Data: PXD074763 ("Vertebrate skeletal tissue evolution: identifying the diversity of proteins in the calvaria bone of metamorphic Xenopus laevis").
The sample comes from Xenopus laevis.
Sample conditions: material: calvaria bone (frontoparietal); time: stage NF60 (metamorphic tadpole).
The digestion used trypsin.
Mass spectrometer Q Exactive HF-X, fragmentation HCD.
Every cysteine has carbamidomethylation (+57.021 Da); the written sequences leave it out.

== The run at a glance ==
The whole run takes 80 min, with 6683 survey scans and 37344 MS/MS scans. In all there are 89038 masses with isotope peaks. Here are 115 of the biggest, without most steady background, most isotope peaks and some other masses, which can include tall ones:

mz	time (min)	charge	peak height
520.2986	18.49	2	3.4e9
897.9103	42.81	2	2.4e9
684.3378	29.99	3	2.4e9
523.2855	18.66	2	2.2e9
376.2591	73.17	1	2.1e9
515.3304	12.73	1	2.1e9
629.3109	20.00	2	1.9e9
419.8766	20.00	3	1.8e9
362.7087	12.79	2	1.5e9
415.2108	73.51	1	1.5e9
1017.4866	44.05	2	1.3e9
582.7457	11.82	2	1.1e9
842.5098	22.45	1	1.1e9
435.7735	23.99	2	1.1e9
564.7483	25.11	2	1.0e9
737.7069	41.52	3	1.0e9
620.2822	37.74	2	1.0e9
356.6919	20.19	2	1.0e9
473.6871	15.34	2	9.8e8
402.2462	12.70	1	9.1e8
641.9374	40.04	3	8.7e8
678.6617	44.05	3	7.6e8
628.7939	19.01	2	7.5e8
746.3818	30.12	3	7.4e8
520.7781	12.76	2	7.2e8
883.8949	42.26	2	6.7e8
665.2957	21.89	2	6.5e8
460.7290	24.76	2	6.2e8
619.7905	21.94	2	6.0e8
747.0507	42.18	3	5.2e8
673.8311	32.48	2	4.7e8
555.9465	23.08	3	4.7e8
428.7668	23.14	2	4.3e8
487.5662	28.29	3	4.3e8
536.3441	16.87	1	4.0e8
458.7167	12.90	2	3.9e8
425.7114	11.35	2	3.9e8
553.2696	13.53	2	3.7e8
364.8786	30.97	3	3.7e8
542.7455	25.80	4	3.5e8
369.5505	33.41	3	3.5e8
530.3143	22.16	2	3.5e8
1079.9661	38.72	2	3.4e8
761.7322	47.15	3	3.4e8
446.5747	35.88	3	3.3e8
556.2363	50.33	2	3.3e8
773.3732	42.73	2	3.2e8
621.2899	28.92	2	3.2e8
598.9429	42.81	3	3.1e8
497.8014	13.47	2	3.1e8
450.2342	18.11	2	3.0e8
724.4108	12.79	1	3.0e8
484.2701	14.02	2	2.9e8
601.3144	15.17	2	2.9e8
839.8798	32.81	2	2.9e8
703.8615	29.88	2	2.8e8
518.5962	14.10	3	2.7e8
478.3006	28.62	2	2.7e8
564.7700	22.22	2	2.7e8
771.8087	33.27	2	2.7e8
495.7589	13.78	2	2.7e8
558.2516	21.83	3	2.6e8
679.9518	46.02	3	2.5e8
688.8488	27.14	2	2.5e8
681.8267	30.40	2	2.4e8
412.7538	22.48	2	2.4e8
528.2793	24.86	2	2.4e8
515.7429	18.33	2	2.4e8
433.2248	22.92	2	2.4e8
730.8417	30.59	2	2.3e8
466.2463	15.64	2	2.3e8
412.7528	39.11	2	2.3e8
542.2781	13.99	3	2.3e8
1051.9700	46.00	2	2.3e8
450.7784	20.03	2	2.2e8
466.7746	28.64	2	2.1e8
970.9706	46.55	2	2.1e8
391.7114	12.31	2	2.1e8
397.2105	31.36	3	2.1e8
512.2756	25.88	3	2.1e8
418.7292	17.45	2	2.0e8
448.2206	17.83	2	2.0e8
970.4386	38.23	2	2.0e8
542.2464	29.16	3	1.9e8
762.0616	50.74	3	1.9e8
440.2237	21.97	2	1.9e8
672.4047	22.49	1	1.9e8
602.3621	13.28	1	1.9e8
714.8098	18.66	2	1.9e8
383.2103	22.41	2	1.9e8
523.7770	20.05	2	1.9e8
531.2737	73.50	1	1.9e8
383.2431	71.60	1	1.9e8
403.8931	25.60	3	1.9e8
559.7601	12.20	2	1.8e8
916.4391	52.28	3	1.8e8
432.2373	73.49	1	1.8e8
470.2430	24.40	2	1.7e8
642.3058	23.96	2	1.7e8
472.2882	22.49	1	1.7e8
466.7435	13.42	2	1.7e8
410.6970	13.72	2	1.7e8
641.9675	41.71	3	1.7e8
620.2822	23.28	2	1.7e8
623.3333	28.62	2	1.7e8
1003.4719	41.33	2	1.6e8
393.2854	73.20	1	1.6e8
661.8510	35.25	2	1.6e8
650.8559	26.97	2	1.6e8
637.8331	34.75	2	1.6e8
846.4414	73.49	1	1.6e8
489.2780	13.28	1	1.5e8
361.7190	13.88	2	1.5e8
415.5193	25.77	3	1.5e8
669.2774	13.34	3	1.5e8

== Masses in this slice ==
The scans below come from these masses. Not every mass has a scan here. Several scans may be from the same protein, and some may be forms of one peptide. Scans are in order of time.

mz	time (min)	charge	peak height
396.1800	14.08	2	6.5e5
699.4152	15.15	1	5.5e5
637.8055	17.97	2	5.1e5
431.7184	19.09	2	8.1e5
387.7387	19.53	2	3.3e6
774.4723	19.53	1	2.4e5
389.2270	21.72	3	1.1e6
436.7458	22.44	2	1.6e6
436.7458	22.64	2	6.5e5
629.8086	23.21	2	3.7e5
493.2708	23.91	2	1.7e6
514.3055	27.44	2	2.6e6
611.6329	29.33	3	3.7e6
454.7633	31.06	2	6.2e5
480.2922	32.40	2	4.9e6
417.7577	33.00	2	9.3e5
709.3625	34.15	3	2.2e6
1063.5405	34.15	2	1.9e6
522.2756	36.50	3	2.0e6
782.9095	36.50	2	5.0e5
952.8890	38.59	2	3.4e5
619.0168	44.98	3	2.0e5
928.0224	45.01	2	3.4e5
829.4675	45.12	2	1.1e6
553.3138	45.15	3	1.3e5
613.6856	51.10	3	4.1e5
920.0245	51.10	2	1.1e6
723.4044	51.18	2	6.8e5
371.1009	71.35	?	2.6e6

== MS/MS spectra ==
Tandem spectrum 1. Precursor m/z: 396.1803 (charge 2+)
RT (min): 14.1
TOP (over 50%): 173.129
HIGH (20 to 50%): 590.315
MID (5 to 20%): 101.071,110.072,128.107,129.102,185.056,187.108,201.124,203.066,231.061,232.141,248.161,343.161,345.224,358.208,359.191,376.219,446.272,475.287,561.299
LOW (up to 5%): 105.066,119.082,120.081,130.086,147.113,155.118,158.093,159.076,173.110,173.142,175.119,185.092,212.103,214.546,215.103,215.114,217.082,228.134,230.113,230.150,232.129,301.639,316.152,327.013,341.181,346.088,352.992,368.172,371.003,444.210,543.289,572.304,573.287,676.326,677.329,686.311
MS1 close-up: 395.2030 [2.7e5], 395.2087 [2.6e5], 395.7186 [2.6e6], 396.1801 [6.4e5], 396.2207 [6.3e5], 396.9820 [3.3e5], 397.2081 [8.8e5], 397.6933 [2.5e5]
Assignment: DDDTLGR (confident)
Source protein: Complement C3 (c3.L, A0A1L8H349)
Annotated peaks:
y1-NH3	158.093
y1	175.119
a2	203.066
y2-NH3	215.114
b2	231.061
y2	232.141
y3	345.224
b3	346.088
y4	446.272
y5-H2O	543.289
y5	561.299
y6	676.326

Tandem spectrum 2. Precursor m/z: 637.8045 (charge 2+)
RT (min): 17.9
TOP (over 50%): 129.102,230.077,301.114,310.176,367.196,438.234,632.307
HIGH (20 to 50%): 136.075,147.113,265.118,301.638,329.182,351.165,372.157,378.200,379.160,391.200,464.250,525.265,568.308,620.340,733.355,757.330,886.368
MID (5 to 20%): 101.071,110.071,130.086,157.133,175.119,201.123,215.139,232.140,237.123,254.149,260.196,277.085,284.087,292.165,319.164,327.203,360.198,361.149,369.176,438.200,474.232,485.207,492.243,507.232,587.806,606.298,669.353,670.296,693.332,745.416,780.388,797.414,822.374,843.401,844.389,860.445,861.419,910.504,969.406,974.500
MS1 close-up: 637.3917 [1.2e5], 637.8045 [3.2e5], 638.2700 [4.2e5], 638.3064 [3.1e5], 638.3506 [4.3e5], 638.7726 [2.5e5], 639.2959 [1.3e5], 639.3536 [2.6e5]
Assignment: DNAIQTPGSPM(ox)K (confident)
Source protein: Complement C3 (c3.L, A0A1L8H349)
Annotated peaks:
imm(Q)	101.071
y1-H2O	129.102
y1-NH3	130.086
y1	147.113
b2	230.077
b3-NH3	284.087
b3	301.114
y3-CH4SO	327.203
y3	391.200
y6-CH4SO	568.308
y6	632.307
y7-CH4SO	669.353
y7	733.355
y8-CH4SO	797.414
y8-H2O	843.401
y8-NH3	844.389
y8	861.419
y9-CH4SO	910.504
y9	974.500
Likely co-fragmented peptide: ELM(ox)ESYM(ox)QGR, 2+, precursor 638.27. Ions: y1 175.119, y2 232.140, y3 360.198, y4 507.232, y5 670.296, y6 757.330, y7 886.368

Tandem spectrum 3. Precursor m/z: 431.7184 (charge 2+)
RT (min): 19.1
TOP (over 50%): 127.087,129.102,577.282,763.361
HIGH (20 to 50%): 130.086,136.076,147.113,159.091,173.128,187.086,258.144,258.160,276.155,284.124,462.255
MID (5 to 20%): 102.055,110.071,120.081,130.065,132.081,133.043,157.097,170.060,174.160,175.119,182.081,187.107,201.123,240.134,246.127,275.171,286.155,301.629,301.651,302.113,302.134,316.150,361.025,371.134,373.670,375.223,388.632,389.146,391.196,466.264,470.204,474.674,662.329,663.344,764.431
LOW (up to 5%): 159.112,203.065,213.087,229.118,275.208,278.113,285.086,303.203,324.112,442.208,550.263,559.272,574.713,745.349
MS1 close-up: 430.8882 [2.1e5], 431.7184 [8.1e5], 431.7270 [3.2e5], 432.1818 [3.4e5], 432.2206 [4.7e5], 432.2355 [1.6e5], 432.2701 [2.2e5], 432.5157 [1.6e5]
Assignment: VWDSVEK (confident)
Source protein: Complement C3 (c3.L, A0A1L8H349)
Annotated peaks:
imm(E)	102.055
y1-H2O	129.102
y1-NH3	130.086
y1	147.113
imm(W)	159.091
int. SV-CO	159.112
int. SV	187.107
int. VE-CO	201.123
int. DS	203.065
int. VE	229.118
y2-H2O	258.144
a2	258.160
y2	276.155
int. DSV-H2O	284.124
b2	286.155
int. WD	302.113
int. DSV	302.134
int. SVE	316.150
int. WDS-H2O	371.134
y6-NH3++	373.670
y3	375.223
int. WDS	389.146
y4	462.255
b4-H2O	470.204
y5-H2O	559.272
y5	577.282
y6-H2O	745.349
y6	763.361

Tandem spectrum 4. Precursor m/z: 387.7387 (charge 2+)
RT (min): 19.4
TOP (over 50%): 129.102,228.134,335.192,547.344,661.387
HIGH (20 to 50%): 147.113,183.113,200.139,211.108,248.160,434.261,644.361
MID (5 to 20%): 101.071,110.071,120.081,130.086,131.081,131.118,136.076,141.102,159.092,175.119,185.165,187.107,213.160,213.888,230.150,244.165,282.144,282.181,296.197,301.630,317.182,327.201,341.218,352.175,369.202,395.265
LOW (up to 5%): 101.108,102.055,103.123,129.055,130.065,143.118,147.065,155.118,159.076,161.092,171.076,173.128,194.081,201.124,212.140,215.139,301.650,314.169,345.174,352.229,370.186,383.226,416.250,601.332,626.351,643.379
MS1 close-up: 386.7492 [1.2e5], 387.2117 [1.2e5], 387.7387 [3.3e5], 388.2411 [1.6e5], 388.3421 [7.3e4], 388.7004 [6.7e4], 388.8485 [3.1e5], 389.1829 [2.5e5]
Assignment: LNLVSTK (confident)
Source protein: Complement C3 (c3.L, A0A1L8H349)
Annotated peaks:
imm(K)	101.108
y1-H2O	129.102
y1-NH3	130.086
y1	147.113
int. LV-CO	185.165
int. VS	187.107
a2	200.139
b2-NH3	211.108
int. LV	213.160
b2	228.134
y2-H2O	230.150
y2	248.160
y3-H2O	317.182
int. NLV	327.201
y3	335.192
b3	341.218
y4-H2O	416.250
y4	434.261
y5	547.344
y6-H2O	643.379
y6-NH3	644.361
y6	661.387

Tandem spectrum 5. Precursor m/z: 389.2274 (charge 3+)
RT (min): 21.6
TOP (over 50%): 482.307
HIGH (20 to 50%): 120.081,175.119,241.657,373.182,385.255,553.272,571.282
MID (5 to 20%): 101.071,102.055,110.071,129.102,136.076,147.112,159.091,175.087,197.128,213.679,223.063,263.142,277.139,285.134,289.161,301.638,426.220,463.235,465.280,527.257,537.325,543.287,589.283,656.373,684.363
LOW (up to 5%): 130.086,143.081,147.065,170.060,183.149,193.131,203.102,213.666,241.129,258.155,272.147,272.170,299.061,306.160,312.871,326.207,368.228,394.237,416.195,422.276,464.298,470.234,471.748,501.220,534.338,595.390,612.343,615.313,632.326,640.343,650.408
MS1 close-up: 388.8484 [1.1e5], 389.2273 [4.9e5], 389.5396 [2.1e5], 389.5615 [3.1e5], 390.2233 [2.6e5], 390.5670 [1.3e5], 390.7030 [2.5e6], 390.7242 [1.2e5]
Assignment: TRDPTLPPLR (confident)
Source protein: Complement C3 (c3.L, A0A1L8H349)
Annotated peaks:
y1	175.119
y3++	193.131
b2-NH3	241.129
y4++	241.657
b2	258.155
b5-H2O++	277.139
y3-NH3	368.228
b3	373.182
y3	385.255
y4-H2O	464.298
y4-NH3	465.280
b4	470.234
y4	482.307
a5	543.287
b5-H2O	553.272
b5	571.282
y5	595.390
a6	656.373
b6	684.363

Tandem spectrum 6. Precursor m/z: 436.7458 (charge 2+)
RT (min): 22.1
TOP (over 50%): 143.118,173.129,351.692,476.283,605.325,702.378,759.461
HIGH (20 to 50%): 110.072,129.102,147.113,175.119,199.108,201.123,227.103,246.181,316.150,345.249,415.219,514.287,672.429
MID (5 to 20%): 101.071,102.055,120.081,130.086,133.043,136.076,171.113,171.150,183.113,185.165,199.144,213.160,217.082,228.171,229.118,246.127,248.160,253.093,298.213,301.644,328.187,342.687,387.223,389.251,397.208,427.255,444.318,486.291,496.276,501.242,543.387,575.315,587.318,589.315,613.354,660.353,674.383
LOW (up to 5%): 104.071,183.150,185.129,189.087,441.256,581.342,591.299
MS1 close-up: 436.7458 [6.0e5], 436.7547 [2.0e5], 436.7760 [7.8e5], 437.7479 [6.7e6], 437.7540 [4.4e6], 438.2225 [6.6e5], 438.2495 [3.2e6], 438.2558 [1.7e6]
Assignment: GIPESLTR (confident)
Source protein: Complement C3 (c3.L, A0A1L8H349)
Annotated peaks:
imm(E)	102.055
a2	143.118
b2	171.113
y1	175.119
y6-H2O++	342.687
y6++	351.692
y3	389.251
b4	397.208
y4	476.283
y5-H2O	587.318
y5	605.325
y6	702.378

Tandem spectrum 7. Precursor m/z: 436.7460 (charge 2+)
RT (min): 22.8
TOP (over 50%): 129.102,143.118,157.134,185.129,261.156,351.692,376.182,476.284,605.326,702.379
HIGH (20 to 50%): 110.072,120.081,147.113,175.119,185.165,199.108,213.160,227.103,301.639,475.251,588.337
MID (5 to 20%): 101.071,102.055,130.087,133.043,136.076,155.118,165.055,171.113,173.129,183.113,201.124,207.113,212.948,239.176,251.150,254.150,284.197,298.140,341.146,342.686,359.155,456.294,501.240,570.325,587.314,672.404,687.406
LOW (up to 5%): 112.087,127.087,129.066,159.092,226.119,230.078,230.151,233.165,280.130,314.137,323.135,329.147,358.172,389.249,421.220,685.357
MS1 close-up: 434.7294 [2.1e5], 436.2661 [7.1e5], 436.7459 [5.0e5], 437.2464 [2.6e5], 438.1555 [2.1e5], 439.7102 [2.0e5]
The same precursor as scan 6. Shared peaks include that scan's b2, y1, y3, y4, y5, y6 and y6++.
Assignment: GIPESLTR (confident)
Source protein: Complement C3 (c3.L, A0A1L8H349)
Annotated peaks:
imm(E)	102.055
imm(R-NH3)	112.087
a2	143.118
b2	171.113
y1	175.119
int. PES	314.137
y6-H2O++	342.686
y6++	351.692
y3	389.249
y4	476.284
y5-H2O	587.314
y5	605.326
y6-NH3	685.357
y6	702.379

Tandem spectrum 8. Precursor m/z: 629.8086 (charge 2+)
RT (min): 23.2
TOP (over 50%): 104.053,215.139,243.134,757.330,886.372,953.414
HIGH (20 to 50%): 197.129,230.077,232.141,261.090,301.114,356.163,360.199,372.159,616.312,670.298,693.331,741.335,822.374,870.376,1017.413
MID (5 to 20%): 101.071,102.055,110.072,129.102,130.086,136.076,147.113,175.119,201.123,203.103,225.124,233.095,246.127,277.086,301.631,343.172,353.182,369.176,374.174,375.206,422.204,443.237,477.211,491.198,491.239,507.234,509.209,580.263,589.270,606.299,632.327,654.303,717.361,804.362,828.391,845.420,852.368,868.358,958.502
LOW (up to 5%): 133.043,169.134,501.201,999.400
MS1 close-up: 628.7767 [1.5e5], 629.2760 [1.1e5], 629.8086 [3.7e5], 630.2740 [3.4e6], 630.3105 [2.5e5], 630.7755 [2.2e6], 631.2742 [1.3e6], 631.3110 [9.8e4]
Compared with scan 2, this peptide measures about 15.99 Da lighter. Recurring here: scan 2's b2, b3 and y1. Shifted by that mass: scan 2's y3 to 375.206, y6 to 616.312, y7 to 717.361, y8 to 845.420, y9 to 958.502.
Assignment: DNAIQTPGSPMK (confident)
Source protein: Complement C3 (c3.L, A0A1L8H349)
Annotated peaks:
imm(Q)	101.071
imm(M)	104.053
y1-H2O	129.102
y1-NH3	130.086
y1	147.113
b2	230.077
b3	301.114
y3	375.206
y6	616.312
y7	717.361
y8-NH3	828.391
y8	845.420
y9	958.502
Likely co-fragmented peptide: ELMESYM(ox)QGR, 2+, precursor 630.27. Ions: y1 175.119, y2 232.141, b2 243.134, y3 360.199, b3 374.174, y4 507.234, y5 670.298, y6 757.330, y7 886.372, y8 1017.413

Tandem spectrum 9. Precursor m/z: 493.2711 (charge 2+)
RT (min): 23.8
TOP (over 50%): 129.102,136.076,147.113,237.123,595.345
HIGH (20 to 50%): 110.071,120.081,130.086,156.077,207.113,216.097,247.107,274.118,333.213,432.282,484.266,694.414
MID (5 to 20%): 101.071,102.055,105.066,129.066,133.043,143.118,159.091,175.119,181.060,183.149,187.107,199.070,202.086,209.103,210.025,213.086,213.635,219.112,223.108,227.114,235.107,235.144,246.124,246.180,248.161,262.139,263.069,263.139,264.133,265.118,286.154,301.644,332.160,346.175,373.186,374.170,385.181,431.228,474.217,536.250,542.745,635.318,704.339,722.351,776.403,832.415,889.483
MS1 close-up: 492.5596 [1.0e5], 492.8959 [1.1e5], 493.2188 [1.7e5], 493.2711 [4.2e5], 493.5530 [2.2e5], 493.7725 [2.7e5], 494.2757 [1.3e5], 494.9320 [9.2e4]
Assignment: QYVYVSVK (confident)
Source protein: Complement C3 (c3.L, A0A1L8H349)
Annotated peaks:
a1	101.071
y1-H2O	129.102
y1-NH3	130.086
imm(Y)	136.076
y1	147.113
int. VS	187.107
int. YV-CO	235.144
y2	246.180
int. YV	263.139
a2	264.133
b2-H2O	274.118
y3	333.213
b3-H2O	373.186
b3-NH3	374.170
y4	432.282
precursor-H2O++	484.266
b4-H2O	536.250
y5	595.345
b5-H2O	635.318
y6	694.414
b6-H2O	722.351

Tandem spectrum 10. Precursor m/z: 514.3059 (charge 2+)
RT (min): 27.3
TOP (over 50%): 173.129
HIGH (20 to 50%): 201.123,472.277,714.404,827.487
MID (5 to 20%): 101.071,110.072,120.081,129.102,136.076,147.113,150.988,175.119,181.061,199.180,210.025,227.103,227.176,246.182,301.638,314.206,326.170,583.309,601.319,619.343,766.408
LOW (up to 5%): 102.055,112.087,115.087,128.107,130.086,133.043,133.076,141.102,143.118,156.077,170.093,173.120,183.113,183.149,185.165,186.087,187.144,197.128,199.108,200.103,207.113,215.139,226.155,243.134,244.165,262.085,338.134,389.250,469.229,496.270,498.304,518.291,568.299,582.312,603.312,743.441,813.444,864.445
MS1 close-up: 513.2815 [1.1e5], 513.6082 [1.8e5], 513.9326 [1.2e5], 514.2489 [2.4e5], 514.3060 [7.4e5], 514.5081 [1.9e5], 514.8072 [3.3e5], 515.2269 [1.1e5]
Assignment: TVILEPEVK (confident)
Source protein: Complement C3 (c3.L, A0A1L8H349)
Annotated peaks:
imm(E)	102.055
y1-H2O	129.102
y1-NH3	130.086
y1	147.113
a2	173.129
b2-H2O	183.113
int. EP-CO	199.108
int. IL-CO	199.180
b2	201.123
int. LE-CO	215.139
int. EP	227.103
int. IL	227.176
int. LE	243.134
y2	246.182
b3	314.206
int. PEV	326.170
int. LEPE	469.229
y4	472.277
y5-H2O	583.309
y5	601.319
y6	714.404
y7	827.487

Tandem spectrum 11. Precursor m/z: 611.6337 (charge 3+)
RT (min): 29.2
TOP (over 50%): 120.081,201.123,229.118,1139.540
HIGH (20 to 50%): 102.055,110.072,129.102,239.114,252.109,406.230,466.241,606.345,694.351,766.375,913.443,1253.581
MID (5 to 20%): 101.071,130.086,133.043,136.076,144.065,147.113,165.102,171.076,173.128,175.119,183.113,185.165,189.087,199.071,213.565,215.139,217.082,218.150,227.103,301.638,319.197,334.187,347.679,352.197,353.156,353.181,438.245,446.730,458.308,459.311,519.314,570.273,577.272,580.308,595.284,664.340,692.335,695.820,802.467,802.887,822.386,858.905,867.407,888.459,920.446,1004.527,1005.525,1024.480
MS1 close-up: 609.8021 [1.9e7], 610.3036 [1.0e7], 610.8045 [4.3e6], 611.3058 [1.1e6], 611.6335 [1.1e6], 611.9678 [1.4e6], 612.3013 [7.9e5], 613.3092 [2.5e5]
Assignment: VELTHNPEFCSLSTAK (confident)
Source protein: Complement C3 (c3.L, A0A1L8H349)
Annotated peaks:
imm(E)	102.055
imm(H)	110.072
imm(F)	120.081
y1-H2O	129.102
y1-NH3	130.086
imm(C(cam))	133.043
y1	147.113
int. ST-H2O	171.076
int. ST	189.087
a2	201.123
int. LT	215.139
y2	218.150
int. PE	227.103
b2	229.118
int. TH	239.114
int. HN	252.109
y3	319.197
int. LTH-H2O	334.187
b6++	347.679
int. LTH	352.197
int. THN	353.156
y4	406.230
int. LTHN	466.241
y5	519.314
y10++	570.273
b5	580.308
y6	606.345
b6	694.351
y12++	695.820
y7	766.375
y14++	802.887
y15-NH3++	858.905
y15++	867.407
y8	913.443
b8	920.446
y9-H2O	1024.480
y10	1139.540
y11	1253.581

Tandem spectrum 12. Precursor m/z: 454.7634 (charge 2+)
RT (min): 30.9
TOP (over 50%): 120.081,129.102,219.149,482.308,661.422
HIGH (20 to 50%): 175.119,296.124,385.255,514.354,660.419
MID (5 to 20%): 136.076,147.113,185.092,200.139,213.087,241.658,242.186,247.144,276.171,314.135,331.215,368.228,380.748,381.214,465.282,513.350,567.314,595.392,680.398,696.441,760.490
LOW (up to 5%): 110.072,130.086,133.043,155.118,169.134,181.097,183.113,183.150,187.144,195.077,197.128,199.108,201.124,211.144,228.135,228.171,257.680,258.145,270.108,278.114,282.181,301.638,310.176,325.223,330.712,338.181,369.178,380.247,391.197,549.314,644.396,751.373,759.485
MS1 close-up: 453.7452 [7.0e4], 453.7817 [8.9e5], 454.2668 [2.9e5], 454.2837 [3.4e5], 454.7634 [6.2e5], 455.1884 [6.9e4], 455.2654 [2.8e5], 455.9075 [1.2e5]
Compared with scan 5, the neutral mass is about 257.15 Da lighter. Shared peaks include that scan's y1, y3, y4, y4++ and y5. Moved by the same mass: that scan's b4 to 213.087 (b2 here), b5 to 314.135 (b3 here).
Assignment: DPTLPPLR (confident)
Source protein: Complement C3 (c3.L, A0A1L8H349)
Annotated peaks:
y1	175.119
a2	185.092
b2-H2O	195.077
b2	213.087
y4++	241.658
b3-H2O	296.124
b3	314.135
y3-NH3	368.228
y3	385.255
y4-NH3	465.282
y4	482.308
y5	595.392
y6	696.441

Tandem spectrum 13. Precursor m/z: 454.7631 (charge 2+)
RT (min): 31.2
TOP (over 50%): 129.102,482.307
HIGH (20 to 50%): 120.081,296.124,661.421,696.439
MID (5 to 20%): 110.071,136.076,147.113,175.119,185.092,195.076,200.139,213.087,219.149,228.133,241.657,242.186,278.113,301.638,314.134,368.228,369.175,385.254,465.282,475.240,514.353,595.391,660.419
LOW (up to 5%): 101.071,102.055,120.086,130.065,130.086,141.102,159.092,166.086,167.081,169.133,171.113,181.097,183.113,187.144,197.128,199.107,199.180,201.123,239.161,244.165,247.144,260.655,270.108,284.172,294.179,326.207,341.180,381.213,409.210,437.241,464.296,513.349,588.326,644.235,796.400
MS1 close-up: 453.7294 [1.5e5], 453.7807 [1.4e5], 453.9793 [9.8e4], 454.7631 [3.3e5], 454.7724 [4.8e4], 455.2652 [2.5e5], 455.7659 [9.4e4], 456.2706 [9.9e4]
Same precursor as scan 12 and at about the same time. Recurring here: scan 12's b2, b3, y1, y3, y4, y4++, y5 and y6.
Assignment: DPTLPPLR (confident)
Source protein: Complement C3 (c3.L, A0A1L8H349)
Annotated peaks:
int. PT-CO	171.113
y1	175.119
int. PT-H2O	181.097
a2	185.092
b2-H2O	195.076
int. PT	199.107
b2	213.087
y4++	241.657
b3-H2O	296.124
b3	314.134
y3-NH3	368.228
y3	385.254
b4-H2O	409.210
y4-H2O	464.296
y4-NH3	465.282
y4	482.307
y5	595.391
y6	696.439

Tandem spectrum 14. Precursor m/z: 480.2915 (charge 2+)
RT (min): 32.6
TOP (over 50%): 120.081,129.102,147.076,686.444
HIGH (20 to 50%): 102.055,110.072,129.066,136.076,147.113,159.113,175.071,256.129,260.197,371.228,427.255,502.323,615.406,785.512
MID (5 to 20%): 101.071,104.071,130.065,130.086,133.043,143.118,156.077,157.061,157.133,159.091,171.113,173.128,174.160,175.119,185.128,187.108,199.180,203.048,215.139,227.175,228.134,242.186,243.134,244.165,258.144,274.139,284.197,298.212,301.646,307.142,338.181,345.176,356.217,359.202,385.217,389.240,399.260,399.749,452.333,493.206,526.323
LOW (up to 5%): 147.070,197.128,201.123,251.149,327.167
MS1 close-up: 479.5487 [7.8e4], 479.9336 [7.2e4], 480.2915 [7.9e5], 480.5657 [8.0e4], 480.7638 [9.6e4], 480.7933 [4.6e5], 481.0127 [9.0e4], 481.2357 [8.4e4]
Assignment: SSVALIEIK (confident)
Source protein: Complement C3 (c3.L, A0A1L8H349)
Annotated peaks:
imm(E)	102.055
y1-H2O	129.102
y1-NH3	130.086
int. VA-CO	143.118
a2	147.076
y1	147.113
b2-H2O	157.061
int. AL-CO	157.133
int. SV-CO	159.113
int. VA	171.113
b2	175.071
int. AL	185.128
int. SV	187.108
int. LI-CO	199.180
int. IE-CO	215.139
int. LI	227.175
y2-H2O	242.186
int. IE	243.134
b3-H2O	256.129
int. SVA	258.144
y2	260.197
b3	274.139
int. VAL	284.197
int. ALI	298.212
b4-H2O	327.167
b4	345.176
int. LIE	356.217
y3-H2O	371.228
y3	389.240
int. ALIE	427.255
y4	502.323
y5	615.406
y6	686.444
y7	785.512

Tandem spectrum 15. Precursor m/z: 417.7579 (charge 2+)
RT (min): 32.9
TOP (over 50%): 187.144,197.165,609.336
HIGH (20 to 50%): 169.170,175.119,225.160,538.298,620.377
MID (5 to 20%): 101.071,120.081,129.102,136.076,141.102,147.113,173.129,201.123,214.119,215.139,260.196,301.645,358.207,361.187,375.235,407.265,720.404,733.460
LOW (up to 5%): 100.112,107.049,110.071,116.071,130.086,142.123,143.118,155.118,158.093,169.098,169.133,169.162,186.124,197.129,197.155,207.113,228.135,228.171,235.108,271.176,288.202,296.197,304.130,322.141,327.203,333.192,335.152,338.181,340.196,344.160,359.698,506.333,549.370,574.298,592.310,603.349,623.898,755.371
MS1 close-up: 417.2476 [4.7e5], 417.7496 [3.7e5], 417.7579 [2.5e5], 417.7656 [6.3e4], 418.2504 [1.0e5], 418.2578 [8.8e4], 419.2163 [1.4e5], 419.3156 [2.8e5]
Assignment: TLNVFLK (confident)
Source protein: Complement C3 (c3.L, A0A1L8H349)
Annotated peaks:
imm(F)	120.081
y1-H2O	129.102
y1-NH3	130.086
y1	147.113
a2	187.144
b2-H2O	197.129
b2	215.139
y2	260.196
int. LNV	327.203
int. NVF	361.187
y3	407.265
y4	506.333
y5-NH3	603.349
y5	620.377
y6	733.460

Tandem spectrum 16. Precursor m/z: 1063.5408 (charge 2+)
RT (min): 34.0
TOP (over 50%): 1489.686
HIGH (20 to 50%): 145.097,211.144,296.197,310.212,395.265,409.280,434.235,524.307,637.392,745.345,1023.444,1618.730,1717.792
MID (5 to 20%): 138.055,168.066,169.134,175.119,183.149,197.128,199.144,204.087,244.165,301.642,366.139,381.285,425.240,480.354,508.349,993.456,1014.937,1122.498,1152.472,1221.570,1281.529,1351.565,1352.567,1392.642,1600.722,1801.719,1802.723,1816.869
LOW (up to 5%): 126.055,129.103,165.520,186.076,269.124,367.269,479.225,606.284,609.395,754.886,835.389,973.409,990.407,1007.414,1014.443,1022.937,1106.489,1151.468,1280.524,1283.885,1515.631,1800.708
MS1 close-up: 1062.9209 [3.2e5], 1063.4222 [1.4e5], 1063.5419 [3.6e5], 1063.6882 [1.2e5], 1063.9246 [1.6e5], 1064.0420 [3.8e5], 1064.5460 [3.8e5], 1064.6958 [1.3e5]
Assignment: IPVVVEPGNVEGTTQGDGTTR (confident)
Source protein: Complement C3 (c3.L, A0A1L8H349)
Annotated peaks:
int. PV-CO	169.134
y1	175.119
a2	183.149
int. PV	197.128
int. VV	199.144
b2	211.144
int. PGN	269.124
int. PVV	296.197
b3	310.212
a4	381.285
int. PVVV	395.265
b4	409.280
int. VVEP	425.240
y4	434.235
a5	480.354
b5	508.349
int. PVVVE	524.307
y6	606.284
a6	609.395
b6	637.392
y15++	745.345
y8	835.389
y10	993.456
y11	1122.498
y12	1221.570
y14	1392.642
y15	1489.686
y16-H2O	1600.722
y16	1618.730
y17	1717.792
y18	1816.869

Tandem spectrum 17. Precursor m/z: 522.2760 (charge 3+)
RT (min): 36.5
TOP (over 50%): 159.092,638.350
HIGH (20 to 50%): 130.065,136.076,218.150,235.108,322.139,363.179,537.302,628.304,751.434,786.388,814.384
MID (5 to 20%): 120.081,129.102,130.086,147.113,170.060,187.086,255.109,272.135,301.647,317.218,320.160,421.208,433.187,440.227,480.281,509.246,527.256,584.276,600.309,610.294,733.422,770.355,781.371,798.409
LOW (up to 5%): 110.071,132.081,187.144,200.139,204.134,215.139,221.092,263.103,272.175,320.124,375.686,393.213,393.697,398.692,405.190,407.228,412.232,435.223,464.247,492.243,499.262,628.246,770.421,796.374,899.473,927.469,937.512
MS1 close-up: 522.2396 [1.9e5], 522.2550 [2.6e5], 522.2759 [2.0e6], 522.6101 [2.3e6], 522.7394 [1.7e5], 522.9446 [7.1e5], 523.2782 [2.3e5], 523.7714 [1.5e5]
Assignment: DRPASTWLTGYVAK (confident)
Source protein: Complement C3 (c3.L, A0A1L8H349)
Annotated peaks:
y1-H2O	129.102
y1-NH3	130.086
imm(Y)	136.076
y1	147.113
imm(W)	159.092
int. LT-CO	187.144
y2-H2O	200.139
int. LT	215.139
y2	218.150
int. GY	221.092
b2-NH3	255.109
b2	272.135
y3	317.218
int. GYV	320.160
int. TGY	322.139
b7-H2O++	398.692
a4	412.232
int. TGYV	421.208
int. LTGY	435.223
b4	440.227
y4	480.281
a5	499.262
b5-H2O	509.246
b5	527.256
y5	537.302
a6	600.309
b6-H2O	610.294
b6	628.304
y6	638.350
y7-H2O	733.422
y7	751.434
a7	786.388
b7-H2O	796.374
b7	814.384
a8	899.473
b8	927.469
y8	937.512

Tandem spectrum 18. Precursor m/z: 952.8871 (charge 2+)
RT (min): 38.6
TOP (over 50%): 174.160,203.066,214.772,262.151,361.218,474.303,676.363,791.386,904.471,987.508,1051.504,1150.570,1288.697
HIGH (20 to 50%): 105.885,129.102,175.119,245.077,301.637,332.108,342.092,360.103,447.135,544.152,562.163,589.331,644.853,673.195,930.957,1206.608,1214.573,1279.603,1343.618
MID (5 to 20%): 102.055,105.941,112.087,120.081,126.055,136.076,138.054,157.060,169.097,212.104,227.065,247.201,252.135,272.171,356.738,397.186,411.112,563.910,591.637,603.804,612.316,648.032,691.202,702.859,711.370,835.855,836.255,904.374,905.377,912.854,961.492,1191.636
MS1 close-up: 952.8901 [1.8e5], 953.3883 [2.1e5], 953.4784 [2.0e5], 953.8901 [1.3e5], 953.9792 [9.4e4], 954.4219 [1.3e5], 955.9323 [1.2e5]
Assignment: SDEDDEYM(ox)LDSDIVSR (confident)
Source protein: Complement C3 (c3.L, A0A1L8H349)
Annotated peaks:
imm(E)	102.055
imm(R-NH3)	112.087
imm(Y)	136.076
y1	175.119
b2	203.066
int. DE-H2O	227.065
int. DE	245.077
y2	262.151
b3	332.108
int. DED-H2O	342.092
int. DED	360.103
y3	361.218
b4	447.135
y4	474.303
b5-H2O	544.152
b5	562.163
y5	589.331
b6-H2O	673.195
y6	676.363
b6	691.202
y7	791.386
b7-H2O	836.255
y8	904.471
y9-CH4SO	987.508
y9	1051.504
y10-CH4SO	1150.570
y10	1214.573
y11	1343.618

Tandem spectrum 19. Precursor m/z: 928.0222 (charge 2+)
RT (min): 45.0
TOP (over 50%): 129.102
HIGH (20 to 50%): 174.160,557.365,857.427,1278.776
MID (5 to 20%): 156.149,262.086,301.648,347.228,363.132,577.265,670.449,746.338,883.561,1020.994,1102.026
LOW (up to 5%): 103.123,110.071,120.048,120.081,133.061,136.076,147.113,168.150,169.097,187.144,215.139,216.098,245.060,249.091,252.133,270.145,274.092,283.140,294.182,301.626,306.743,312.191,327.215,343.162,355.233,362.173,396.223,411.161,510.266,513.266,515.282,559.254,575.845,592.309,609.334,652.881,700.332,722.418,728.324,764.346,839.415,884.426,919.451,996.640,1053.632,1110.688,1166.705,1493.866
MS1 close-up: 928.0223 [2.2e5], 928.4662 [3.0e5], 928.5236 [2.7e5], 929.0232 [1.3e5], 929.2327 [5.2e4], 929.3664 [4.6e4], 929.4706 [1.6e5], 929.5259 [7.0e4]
Assignment: LTM(ox)NTPANINVLPITVK (confident)
Source protein: Complement C3 (c3.L, A0A1L8H349)
Annotated peaks:
y1-H2O	129.102
y1	147.113
a2	187.144
b2	215.139
int. TPA-H2O	252.133
int. TPA	270.145
int. PAN	283.140
int. PIT-H2O	294.182
int. PIT	312.191
y3	347.228
b3	362.173
int. TM(ox)N	363.132
int. PANI	396.223
int. PANIN	510.266
b5-CH4SO	513.266
y5	557.365
b5-H2O	559.254
b5	577.265
int. PANINV	609.334
y6	670.449
b7-NH3	728.324
y8	883.561
y9	996.640
y10	1110.688
y12	1278.776
y14	1493.866

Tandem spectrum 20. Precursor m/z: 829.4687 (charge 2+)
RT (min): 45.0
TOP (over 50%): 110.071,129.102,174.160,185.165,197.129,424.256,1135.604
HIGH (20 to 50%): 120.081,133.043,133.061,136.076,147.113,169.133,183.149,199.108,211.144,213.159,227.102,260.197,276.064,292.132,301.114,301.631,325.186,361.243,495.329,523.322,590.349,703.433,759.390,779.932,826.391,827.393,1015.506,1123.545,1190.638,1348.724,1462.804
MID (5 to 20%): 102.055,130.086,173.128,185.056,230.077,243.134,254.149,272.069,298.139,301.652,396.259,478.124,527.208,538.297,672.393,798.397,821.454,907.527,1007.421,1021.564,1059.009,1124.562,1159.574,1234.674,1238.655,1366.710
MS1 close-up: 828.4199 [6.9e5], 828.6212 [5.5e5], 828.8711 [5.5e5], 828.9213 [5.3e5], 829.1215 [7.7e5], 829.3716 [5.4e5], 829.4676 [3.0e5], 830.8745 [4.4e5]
Assignment: VPLNVNNGFLGTATLK (confident)
Source protein: Complement C3 (c3.L, A0A1L8H349)
Annotated peaks:
imm(F)	120.081
y1-H2O	129.102
y1-NH3	130.086
y1	147.113
a2	169.133
b2	197.129
y2	260.197
int. PLN	325.186
y3	361.243
a4	396.259
b4	424.256
a5	495.329
b5	523.322
int. PLNVN	538.297
y6	590.349
y7	703.433
y15++	779.932
y9	907.527
y10	1021.564
y11	1135.604
y12	1234.674
y13	1348.724

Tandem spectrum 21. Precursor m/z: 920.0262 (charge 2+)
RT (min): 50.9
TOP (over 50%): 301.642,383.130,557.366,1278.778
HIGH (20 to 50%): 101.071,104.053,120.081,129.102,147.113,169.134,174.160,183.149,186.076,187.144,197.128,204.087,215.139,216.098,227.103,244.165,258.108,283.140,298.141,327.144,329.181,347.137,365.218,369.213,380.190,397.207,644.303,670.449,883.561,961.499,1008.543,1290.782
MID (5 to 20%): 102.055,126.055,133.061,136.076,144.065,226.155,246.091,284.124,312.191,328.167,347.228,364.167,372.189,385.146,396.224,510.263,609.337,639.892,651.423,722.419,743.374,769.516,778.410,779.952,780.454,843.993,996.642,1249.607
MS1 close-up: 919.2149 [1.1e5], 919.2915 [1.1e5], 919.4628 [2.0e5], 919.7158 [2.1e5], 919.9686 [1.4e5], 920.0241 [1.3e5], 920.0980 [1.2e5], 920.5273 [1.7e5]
Compared with scan 19, this peptide measures about 15.99 Da lighter. Recurring here: that scan's b2, y1, y3, y5, y6, y8, y9 and y12.
Assignment: LTMNTPANINVLPITVK (confident)
Source protein: Complement C3 (c3.L, A0A1L8H349)
Annotated peaks:
imm(M)	104.053
y1-H2O	129.102
y1	147.113
a2	187.144
b2-H2O	197.128
b2	215.139
int. PAN	283.140
int. PIT	312.191
b3-H2O	328.167
int. TMN	347.137
y3	347.228
int. PANI	396.224
int. PANIN	510.263
y5	557.366
int. PANINV	609.337
y12++	639.892
y6	670.449
y7	769.516
y8	883.561
y9	996.642
y12	1278.778

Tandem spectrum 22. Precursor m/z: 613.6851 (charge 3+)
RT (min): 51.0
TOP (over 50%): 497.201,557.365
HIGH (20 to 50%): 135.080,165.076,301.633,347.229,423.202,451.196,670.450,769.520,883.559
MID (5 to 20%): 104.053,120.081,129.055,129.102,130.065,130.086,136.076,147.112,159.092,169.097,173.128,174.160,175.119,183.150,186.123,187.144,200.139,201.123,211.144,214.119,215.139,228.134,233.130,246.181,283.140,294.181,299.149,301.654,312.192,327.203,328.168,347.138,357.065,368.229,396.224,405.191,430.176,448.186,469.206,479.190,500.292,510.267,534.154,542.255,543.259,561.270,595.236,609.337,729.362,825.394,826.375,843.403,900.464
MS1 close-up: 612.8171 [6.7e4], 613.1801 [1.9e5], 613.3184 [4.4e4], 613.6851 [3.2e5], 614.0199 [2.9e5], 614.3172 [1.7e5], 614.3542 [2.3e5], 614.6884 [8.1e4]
The same neutral mass as scan 21, in a different charge state and at about the same time. Shared peaks include scan 21's b2, y1, y3, y5, y6, y7 and y8.
Assignment: LTMNTPANINVLPITVK (confident)
Source protein: Complement C3 (c3.L, A0A1L8H349)
Annotated peaks:
imm(M)	104.053
y1-H2O	129.102
y1-NH3	130.086
y1	147.112
a2	187.144
b2	215.139
y2	246.181
int. PAN	283.140
int. PIT-H2O	294.181
int. PIT	312.192
int. INV	327.203
b3-H2O	328.168
int. TMN	347.138
y3	347.229
int. PANI	396.224
int. TMNT	448.186
int. PANIN	510.267
b5-H2O	543.259
y5	557.365
b5	561.270
int. PANINV	609.337
y6	670.450
b7	729.362
y7	769.520
b8-H2O	825.394
b8-NH3	826.375
b8	843.403
y8	883.559

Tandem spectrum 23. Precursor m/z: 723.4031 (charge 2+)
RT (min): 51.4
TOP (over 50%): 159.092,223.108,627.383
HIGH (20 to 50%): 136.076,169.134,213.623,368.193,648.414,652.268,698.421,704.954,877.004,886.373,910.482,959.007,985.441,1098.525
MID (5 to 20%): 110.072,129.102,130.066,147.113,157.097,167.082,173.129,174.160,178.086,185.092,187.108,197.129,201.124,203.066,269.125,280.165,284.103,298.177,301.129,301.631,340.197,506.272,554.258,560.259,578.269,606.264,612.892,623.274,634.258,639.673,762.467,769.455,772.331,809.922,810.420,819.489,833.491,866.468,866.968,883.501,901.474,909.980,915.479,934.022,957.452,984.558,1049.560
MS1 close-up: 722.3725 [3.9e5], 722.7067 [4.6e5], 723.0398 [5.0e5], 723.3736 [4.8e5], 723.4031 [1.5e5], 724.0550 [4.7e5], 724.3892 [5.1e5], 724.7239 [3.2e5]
Assignment: SLPVTDTLIPSFR (leaning)
Source protein: Complement C3 (c3.L, A0A1L8H349), if the peptide is right
Annotated peaks:
a2	173.129
b2	201.124
b3-H2O	280.165
b3	298.177
y4	506.272
y7	833.491
y9	1049.560

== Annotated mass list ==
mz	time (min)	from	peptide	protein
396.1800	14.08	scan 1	DDDTLGR	c3.L
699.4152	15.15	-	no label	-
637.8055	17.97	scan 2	DNAIQTPGSPM(ox)K	c3.L
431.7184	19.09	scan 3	VWDSVEK	c3.L
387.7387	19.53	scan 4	LNLVSTK	c3.L
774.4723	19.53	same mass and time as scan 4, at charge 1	LNLVSTK	c3.L
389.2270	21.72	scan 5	TRDPTLPPLR	c3.L
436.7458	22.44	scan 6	GIPESLTR	c3.L
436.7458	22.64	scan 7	GIPESLTR	c3.L
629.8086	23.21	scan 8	DNAIQTPGSPMK	c3.L
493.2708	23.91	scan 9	QYVYVSVK	c3.L
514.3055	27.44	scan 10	TVILEPEVK	c3.L
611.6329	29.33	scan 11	VELTHNPEFCSLSTAK	c3.L
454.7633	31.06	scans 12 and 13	DPTLPPLR	c3.L
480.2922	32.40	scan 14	SSVALIEIK	c3.L
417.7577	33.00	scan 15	TLNVFLK	c3.L
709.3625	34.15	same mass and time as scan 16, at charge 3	IPVVVEPGNVEGTTQGDGTTR	c3.L
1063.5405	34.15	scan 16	IPVVVEPGNVEGTTQGDGTTR	c3.L
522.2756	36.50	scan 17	DRPASTWLTGYVAK	c3.L
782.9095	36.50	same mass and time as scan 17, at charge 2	DRPASTWLTGYVAK	c3.L
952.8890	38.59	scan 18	SDEDDEYM(ox)LDSDIVSR	c3.L
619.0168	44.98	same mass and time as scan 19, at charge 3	LTM(ox)NTPANINVLPITVK	c3.L
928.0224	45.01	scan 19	LTM(ox)NTPANINVLPITVK	c3.L
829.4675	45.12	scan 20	VPLNVNNGFLGTATLK	c3.L
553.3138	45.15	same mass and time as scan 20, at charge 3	VPLNVNNGFLGTATLK	c3.L
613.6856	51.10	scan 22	LTMNTPANINVLPITVK	c3.L
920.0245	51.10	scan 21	LTMNTPANINVLPITVK	c3.L
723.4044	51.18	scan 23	SLPVTDTLIPSFR (uncertain)	c3.L, if the peptide is right
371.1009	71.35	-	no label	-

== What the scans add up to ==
- Scans 1, 2, 3, 4, 5, 6, 7, 8, 9, 10, 11, 12, 13, 14, 15, 16, 17, 18, 19, 20, 21 and 22: 17 peptides of Complement C3 (c3.L, A0A1L8H349). These scans cover residues 64-86, 100-107, 278-285, 380-427, 564-575, 609-615, 665-673, 737-759, 786-792, 859-874, 942-950 and 1069-1082 of its 1661 residues. Scan 23 may belong here too.